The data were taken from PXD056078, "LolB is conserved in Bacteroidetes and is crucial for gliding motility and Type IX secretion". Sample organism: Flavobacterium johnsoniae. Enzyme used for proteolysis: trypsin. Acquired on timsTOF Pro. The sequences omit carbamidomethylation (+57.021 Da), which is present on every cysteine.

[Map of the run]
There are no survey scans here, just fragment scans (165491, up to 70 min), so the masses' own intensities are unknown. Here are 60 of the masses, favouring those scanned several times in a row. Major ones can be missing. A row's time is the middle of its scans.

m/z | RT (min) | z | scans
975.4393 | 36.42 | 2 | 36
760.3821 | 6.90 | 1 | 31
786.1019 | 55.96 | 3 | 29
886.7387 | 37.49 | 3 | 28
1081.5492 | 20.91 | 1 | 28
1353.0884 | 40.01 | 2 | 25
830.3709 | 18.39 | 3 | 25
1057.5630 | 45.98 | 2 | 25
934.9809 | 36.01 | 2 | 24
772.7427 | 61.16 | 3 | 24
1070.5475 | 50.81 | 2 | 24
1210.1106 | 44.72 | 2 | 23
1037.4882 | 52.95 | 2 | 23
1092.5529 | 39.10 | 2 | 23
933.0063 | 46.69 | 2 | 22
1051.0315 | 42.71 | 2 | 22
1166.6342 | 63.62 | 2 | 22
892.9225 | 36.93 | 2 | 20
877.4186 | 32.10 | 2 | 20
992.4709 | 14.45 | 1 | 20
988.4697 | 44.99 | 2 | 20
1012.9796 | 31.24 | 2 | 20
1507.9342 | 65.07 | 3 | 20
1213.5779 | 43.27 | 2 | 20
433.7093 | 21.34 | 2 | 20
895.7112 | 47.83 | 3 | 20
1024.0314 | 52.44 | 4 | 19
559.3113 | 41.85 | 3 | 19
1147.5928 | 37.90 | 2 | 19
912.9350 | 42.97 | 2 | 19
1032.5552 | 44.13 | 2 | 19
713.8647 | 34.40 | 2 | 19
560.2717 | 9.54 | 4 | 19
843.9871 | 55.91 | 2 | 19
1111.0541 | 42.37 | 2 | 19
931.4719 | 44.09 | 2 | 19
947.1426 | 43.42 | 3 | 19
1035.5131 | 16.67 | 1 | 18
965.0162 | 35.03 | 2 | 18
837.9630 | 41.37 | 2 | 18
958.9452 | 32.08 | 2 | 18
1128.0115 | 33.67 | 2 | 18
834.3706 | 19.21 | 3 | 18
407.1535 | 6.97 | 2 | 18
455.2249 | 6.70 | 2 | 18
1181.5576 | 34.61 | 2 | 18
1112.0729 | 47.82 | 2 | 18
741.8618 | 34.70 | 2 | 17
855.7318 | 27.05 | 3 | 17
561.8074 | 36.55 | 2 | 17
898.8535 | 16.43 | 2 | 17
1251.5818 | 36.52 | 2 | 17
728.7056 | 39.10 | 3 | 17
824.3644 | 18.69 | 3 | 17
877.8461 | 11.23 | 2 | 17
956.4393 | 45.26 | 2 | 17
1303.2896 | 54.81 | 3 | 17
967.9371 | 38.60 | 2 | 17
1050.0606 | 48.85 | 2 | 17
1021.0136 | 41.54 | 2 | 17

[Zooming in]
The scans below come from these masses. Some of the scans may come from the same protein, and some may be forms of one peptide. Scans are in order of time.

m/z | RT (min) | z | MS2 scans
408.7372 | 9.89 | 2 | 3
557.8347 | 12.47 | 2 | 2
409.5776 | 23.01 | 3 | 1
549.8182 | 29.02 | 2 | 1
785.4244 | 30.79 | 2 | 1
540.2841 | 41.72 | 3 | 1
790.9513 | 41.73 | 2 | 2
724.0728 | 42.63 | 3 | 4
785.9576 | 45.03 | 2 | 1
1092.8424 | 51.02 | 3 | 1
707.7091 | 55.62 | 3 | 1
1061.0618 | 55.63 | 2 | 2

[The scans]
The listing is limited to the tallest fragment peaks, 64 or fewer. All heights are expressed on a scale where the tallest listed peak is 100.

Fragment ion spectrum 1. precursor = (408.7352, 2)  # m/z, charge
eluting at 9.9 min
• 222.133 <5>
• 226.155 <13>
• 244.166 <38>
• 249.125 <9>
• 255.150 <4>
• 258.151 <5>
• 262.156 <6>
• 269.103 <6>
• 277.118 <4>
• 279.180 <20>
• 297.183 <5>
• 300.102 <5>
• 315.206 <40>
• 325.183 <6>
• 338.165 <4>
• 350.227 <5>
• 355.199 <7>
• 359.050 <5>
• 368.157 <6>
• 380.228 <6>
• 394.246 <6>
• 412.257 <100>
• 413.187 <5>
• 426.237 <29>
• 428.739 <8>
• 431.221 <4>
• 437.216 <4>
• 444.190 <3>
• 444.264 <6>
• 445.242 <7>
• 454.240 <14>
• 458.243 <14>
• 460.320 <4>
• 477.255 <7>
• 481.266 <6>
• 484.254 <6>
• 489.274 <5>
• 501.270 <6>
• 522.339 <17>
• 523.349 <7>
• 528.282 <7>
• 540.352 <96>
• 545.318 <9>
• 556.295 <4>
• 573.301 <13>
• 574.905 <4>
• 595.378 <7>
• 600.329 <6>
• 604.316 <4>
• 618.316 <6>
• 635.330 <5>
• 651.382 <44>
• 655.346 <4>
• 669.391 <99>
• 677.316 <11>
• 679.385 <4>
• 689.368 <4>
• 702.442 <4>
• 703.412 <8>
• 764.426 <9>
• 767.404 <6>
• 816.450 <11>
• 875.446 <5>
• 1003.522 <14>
Interpreted peaks: y2-18 = 226.155; y2 = 244.166; a2 = 249.125; b2 = 277.118; y3 = 315.206; EKP internal = 355.199; y4-18 = 394.246; y4 = 412.257; EKPA internal = 426.237; b4-18 = 484.254; y5 = 540.352; b5 = 573.301; y6-18 = 651.382; y6 = 669.391
What it could be:
#1 FEKPAPK | near certain
Protein: Electron transfer flavoprotein subunit beta (Fjoh_1474, A5FJW1)

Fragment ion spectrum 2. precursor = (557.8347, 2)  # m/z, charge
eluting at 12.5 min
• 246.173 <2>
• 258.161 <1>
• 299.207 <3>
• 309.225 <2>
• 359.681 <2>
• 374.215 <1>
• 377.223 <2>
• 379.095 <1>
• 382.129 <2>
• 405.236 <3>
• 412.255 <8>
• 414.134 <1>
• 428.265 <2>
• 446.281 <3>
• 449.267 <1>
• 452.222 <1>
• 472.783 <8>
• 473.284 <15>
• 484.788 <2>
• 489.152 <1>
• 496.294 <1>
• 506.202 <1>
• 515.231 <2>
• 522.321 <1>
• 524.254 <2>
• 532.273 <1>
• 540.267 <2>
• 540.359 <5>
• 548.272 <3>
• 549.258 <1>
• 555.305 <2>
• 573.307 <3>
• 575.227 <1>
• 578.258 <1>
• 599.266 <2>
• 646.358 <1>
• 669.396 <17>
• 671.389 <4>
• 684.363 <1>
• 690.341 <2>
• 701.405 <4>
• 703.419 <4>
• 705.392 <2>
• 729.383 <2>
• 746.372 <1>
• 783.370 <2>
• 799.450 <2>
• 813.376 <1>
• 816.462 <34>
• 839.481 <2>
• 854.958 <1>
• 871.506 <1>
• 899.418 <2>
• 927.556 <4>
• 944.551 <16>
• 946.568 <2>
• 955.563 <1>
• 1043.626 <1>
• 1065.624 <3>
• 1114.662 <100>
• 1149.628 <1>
Compared with scan 1, the neutral mass is about 298.20 Da heavier. The peaks in common include scan 1's y4, y5 and y6. Shifted by that mass: scan 1's b5 to 871.506 (b8 here).
Interpreted peaks: b3 = 299.207; y4 = 412.255; b4-18 = 428.265; b4 = 446.281; y8^2+ = 472.783; b9^2+ = 484.788; y9^2+ = 522.321; y5 = 540.359; y6 = 669.396; b6 = 703.419; y7-17 = 799.450; y7 = 816.462; b8 = 871.506; y8 = 944.551; y9 = 1043.626; parent = 1114.662
What it could be:
#1 AVKFEKPAPK | near certain
Protein: Electron transfer flavoprotein subunit beta (Fjoh_1474, A5FJW1)

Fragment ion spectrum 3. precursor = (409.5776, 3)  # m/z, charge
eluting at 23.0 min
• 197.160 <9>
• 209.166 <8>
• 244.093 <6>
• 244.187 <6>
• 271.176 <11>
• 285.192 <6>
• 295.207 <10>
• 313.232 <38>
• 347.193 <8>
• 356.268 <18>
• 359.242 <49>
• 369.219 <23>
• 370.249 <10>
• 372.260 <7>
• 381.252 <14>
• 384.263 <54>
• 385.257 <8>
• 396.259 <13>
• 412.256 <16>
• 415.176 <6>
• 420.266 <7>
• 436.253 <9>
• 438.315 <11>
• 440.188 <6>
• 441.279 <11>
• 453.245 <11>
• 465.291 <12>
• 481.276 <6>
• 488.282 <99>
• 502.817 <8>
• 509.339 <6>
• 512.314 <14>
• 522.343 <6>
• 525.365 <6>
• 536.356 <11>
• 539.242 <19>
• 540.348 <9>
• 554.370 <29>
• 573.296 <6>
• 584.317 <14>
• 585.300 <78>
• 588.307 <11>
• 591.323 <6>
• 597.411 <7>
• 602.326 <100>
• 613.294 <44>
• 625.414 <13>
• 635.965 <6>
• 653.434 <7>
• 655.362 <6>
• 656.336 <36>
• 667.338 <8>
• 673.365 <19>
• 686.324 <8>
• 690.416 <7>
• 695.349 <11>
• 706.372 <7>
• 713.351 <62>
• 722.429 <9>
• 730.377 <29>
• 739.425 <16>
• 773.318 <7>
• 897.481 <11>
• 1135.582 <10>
Interpreted peaks: NE internal = 244.093; y2-17 = 271.176; b3-18 = 295.207; a4 = 356.268; y3 = 359.242; b4 = 384.263; y4 = 488.282; b6-18 = 536.356; b6 = 554.370; y5-18 = 584.317; y5-17 = 585.300; a7 = 597.411; y5 = 602.326; b7 = 625.414; y6-18 = 655.362; y6-17 = 656.336; y6 = 673.365; y7-17 = 713.351; b8-17 = 722.429; y7 = 730.377; y9-17 = 897.481
What it could be:
#1 KALAIGANEAIR | near certain
Protein: Electron transfer flavoprotein subunit beta (Fjoh_1474, A5FJW1)

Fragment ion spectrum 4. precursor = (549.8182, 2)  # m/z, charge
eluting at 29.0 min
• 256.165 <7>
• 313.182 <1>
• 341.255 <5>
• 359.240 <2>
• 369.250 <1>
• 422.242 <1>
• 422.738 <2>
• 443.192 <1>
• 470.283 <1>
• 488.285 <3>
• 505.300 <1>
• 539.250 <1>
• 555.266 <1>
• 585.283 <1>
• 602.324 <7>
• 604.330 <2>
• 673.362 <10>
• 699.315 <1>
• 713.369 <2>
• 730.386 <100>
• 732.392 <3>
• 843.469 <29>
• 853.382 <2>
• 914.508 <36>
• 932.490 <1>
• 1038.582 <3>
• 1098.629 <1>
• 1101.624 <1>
Against scan 3, the neutral mass is about 128.09 Da lighter. The peaks in common include scan 3's y3, y4, y5, y6 and y7.
Interpreted peaks: b3 = 256.165; a4 = 341.255; y3 = 359.240; b4 = 369.250; y8^2+ = 422.242; y4 = 488.285; y10-18^2+ = 505.300; y5 = 602.324; y6 = 673.362; y7 = 730.386; y8 = 843.469; y9 = 914.508; parent = 1098.629
What it could be:
#1 ALAIGANEAIR | near certain
Protein: Electron transfer flavoprotein subunit beta (Fjoh_1474, A5FJW1)

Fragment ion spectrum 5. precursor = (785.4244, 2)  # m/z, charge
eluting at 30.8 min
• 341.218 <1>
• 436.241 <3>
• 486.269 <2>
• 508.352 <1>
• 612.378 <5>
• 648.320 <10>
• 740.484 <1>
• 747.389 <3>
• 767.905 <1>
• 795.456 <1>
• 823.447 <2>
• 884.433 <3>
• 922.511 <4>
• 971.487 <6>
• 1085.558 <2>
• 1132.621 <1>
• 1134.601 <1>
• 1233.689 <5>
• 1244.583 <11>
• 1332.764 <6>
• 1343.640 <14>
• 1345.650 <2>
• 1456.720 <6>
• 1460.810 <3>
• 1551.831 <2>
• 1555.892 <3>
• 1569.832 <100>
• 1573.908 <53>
Interpreted peaks: y4 = 436.241; b4 = 486.269; y6 = 648.320; y7 = 747.389; a7 = 795.456; b7 = 823.447; y8 = 884.433; b8 = 922.511; y9 = 971.487; b10 = 1134.601; y11 = 1244.583; y12 = 1343.640; y13 = 1456.720; parent = 1569.832
What it could be:
#1 ILVCISHVPDTTSK | near certain
Protein: Electron transfer flavoprotein subunit beta (Fjoh_1474, A5FJW1)

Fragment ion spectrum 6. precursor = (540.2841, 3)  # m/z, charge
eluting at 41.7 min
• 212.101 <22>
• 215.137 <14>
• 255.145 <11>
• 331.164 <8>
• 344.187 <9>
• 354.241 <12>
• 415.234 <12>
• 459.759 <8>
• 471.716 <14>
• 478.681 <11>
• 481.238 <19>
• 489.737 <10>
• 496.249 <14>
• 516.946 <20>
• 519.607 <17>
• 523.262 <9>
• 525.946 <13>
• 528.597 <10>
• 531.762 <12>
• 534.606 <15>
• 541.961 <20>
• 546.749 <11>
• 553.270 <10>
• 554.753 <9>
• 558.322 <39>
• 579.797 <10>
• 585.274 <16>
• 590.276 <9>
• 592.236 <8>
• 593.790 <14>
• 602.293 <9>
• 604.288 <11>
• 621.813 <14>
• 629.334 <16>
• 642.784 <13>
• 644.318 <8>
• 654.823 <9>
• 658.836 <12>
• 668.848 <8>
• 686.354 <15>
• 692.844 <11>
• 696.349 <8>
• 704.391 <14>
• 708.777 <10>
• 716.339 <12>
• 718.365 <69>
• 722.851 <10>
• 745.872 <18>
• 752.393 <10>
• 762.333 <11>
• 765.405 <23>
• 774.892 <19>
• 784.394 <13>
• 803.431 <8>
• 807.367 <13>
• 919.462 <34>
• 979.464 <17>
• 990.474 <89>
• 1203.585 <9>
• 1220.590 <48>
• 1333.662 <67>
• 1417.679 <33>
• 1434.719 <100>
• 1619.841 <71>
Interpreted peaks: nothing assigned
What it could be: unidentified

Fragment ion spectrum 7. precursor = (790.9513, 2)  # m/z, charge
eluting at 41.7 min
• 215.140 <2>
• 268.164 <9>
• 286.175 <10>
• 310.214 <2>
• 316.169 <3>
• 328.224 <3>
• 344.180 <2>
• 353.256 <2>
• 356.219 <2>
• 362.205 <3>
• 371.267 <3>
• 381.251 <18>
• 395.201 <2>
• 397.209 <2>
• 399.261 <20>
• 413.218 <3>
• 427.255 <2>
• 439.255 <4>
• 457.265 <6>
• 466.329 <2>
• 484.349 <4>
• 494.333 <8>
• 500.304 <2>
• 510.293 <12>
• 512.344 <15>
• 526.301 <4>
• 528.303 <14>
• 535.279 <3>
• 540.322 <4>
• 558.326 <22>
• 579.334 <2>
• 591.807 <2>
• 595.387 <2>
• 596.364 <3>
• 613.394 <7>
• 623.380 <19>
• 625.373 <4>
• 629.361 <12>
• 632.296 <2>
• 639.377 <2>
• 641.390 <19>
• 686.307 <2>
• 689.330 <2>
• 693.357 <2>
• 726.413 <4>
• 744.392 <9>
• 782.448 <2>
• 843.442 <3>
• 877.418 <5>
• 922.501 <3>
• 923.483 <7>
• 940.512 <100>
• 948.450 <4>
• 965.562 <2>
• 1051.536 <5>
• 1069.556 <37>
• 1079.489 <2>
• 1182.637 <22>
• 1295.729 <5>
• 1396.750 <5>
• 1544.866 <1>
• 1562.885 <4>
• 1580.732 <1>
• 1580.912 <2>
Interpreted peaks: LT internal = 215.140; b3-18 = 268.164; b3 = 286.175; LTI-18 internal = 310.214; LTI internal = 328.224; ILE internal = 356.219; y3 = 362.205; a4 = 371.267; b4-18 = 381.251; b4 = 399.261; LEPV internal = 439.255; TILE internal = 457.265; a5 = 484.349; b5-18 = 494.333; b5 = 512.344; y10^2+ = 535.279; y5-18 = 540.322; y5 = 558.326; a6 = 613.394; b6-18 = 623.380; y6 = 629.361; b6 = 641.390; y7 = 744.392; parent-17^2+ = 782.448; y9-18 = 922.501; y9-17 = 923.483; y9 = 940.512; y10-18 = 1051.536; y10 = 1069.556; y11 = 1182.637; y12 = 1295.729; y13 = 1396.750
What it could be:
#1 ALTILEPVDAPVNTK | near certain
Protein: Electron transfer flavoprotein subunit beta (Fjoh_1474, A5FJW1)

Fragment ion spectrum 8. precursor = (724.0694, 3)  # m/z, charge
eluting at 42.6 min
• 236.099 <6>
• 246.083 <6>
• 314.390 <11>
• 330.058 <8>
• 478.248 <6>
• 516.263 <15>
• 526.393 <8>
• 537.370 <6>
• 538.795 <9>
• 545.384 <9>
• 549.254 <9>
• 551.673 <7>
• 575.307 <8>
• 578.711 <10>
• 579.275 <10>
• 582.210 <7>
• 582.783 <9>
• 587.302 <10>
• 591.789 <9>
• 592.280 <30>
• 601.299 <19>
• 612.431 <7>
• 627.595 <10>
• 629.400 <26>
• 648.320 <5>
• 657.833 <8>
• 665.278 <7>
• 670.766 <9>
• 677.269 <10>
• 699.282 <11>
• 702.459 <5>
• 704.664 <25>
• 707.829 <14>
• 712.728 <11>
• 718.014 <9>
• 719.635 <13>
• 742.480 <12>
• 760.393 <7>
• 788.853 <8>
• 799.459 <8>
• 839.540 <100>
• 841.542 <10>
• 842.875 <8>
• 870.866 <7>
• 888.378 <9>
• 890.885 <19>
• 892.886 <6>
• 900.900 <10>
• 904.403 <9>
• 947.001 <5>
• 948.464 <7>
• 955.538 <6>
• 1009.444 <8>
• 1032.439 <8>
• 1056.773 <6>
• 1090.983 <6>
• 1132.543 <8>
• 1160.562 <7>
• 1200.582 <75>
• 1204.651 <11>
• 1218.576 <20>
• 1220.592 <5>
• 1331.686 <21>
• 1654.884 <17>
Interpreted peaks: y6 = 629.400; b13-17^2+ = 657.833; y7 = 742.480; y8 = 839.540; y19-18^2+ = 955.538; b12-18 = 1200.582; b12 = 1218.576; b13 = 1331.686; b16 = 1654.884
What it could be:
#1 EIDGGKETVSTTLPLIIGAQK | very likely
Protein: Electron transfer flavoprotein subunit beta (Fjoh_1474, A5FJW1)

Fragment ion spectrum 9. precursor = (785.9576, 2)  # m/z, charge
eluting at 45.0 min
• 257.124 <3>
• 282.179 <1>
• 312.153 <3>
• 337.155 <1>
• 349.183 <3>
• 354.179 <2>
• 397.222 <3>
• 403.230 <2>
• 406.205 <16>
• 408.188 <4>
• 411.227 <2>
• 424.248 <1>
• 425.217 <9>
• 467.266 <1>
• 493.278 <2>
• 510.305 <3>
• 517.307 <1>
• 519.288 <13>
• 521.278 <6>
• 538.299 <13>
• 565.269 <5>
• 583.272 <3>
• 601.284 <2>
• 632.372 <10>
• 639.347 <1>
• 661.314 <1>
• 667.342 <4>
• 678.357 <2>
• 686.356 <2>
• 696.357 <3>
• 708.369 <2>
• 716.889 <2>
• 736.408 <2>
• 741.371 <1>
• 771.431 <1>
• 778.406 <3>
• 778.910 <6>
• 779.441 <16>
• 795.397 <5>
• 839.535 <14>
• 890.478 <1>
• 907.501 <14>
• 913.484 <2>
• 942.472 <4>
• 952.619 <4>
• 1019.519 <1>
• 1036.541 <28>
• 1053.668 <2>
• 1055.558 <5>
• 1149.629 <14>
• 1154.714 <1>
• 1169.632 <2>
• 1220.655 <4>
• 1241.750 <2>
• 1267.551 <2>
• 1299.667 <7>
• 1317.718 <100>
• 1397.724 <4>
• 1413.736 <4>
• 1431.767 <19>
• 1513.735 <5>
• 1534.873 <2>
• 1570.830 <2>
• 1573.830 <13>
Interpreted peaks: b3-18 = 312.153; y4 = 403.230; b6-18 = 601.284; y8 = 839.535; y9 = 952.619; y10 = 1053.668; y11 = 1154.714; y12 = 1241.750
What it could be:
#1 ETVSTTLPLIIGAQK | very likely
Protein: Electron transfer flavoprotein subunit beta (Fjoh_1474, A5FJW1)

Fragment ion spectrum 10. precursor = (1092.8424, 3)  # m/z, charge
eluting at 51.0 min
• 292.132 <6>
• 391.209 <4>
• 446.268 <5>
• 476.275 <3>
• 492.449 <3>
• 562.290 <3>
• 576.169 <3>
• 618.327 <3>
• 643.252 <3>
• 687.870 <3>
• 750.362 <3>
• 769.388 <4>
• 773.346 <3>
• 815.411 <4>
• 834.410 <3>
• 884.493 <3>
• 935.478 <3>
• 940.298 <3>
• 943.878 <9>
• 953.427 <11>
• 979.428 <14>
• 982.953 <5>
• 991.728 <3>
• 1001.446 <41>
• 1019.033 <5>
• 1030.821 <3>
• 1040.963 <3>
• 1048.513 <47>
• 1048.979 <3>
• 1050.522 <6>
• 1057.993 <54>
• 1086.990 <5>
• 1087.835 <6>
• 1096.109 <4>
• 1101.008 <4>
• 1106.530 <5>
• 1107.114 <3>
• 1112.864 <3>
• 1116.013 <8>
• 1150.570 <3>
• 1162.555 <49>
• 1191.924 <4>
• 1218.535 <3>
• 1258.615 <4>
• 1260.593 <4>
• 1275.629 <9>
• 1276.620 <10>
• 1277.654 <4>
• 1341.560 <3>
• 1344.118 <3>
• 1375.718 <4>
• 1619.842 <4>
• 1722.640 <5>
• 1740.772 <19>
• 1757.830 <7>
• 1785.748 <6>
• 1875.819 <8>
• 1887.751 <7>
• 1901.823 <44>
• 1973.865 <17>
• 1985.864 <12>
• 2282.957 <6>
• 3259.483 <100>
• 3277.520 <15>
Interpreted peaks: y4 = 446.268; y13^2+ = 769.388; y9 = 1048.513; y10 = 1162.555; y11-17 = 1258.615; y11 = 1275.629; b12 = 1341.560; y24^2+ = 1344.118
What it could be:
#1 INFTNGDSEFDTNGVQYVINPNDEFGLTR | very likely
Protein: Electron transfer flavoprotein subunit beta (Fjoh_1474, A5FJW1)

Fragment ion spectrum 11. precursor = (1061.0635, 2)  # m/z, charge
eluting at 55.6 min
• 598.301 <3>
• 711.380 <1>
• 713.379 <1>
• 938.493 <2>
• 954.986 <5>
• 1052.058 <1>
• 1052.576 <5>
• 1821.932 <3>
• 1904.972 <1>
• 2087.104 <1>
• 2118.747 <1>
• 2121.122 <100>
Interpreted peaks: y5 = 598.301; y6 = 711.380; b7 = 713.379; y8 = 938.493; y17^2+ = 954.986; parent-18^2+ = 1052.058; y16 = 1821.932; parent = 2121.122
What it could be:
#1 LVSADNLDELINLLHNEAK | very likely
Protein: Electron transfer flavoprotein subunit beta (Fjoh_1474, A5FJW1)

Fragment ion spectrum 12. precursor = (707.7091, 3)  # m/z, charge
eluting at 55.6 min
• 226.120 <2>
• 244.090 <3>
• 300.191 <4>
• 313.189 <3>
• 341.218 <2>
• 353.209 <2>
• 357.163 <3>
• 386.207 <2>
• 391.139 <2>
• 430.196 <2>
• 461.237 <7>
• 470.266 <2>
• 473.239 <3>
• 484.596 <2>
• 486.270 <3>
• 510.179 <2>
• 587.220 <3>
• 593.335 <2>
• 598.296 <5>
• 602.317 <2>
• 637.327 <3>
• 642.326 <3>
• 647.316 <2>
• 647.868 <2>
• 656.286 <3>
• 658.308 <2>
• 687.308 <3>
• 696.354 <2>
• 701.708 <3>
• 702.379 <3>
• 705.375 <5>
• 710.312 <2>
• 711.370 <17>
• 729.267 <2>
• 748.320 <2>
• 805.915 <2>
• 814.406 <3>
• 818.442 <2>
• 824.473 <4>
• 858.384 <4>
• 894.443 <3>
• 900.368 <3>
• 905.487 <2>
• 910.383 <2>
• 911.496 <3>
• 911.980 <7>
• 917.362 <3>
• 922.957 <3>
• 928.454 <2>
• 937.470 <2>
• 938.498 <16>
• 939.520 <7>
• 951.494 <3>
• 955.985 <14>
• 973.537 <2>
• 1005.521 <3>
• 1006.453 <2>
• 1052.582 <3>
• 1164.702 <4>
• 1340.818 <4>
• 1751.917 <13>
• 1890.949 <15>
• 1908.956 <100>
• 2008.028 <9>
The same neutral mass as scan 11, in a different charge state and at about the same time. The peaks in common include scan 11's y5, y6 and y8.
Interpreted peaks: NE internal = 244.090; b3 = 300.191; LIN internal = 341.218; y4 = 461.237; y5 = 598.296; b7-17 = 696.354; parent-18^3+ = 701.708; y6 = 711.370; y14^2+ = 818.442; y7 = 824.473; y8 = 938.498; y17-18 = 1890.949; y17 = 1908.956; y18 = 2008.028
What it could be:
#1 LVSADNLDELINLLHNEAK | near certain
Protein: Electron transfer flavoprotein subunit beta (Fjoh_1474, A5FJW1)

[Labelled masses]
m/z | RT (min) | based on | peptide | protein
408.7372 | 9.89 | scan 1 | FEKPAPK | Electron transfer flavoprotein subunit beta (A5FJW1)
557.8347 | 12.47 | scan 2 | AVKFEKPAPK | Electron transfer flavoprotein subunit beta (A5FJW1)
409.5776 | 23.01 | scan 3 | KALAIGANEAIR | Electron transfer flavoprotein subunit beta (A5FJW1)
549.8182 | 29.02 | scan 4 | ALAIGANEAIR | Electron transfer flavoprotein subunit beta (A5FJW1)
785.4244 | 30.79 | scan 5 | ILVCISHVPDTTSK | Electron transfer flavoprotein subunit beta (A5FJW1)
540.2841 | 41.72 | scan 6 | not assigned | -
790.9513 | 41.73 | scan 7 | ALTILEPVDAPVNTK | Electron transfer flavoprotein subunit beta (A5FJW1)
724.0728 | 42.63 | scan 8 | EIDGGKETVSTTLPLIIGAQK | Electron transfer flavoprotein subunit beta (A5FJW1)
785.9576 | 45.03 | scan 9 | ETVSTTLPLIIGAQK | Electron transfer flavoprotein subunit beta (A5FJW1)
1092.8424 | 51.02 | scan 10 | INFTNGDSEFDTNGVQYVINPNDEFGLTR | Electron transfer flavoprotein subunit beta (A5FJW1)
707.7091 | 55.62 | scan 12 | LVSADNLDELINLLHNEAK | Electron transfer flavoprotein subunit beta (A5FJW1)
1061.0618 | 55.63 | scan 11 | LVSADNLDELINLLHNEAK | Electron transfer flavoprotein subunit beta (A5FJW1)

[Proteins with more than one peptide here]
- Scans 1, 2, 3, 4, 5, 7, 8, 9, 10, 11 and 12: 10 peptides of Electron transfer flavoprotein subunit beta (Fjoh_1474, A5FJW1). These scans cover residues 3-45, 73-84, 156-176, 199-223 and 228-246 of its 248 residues.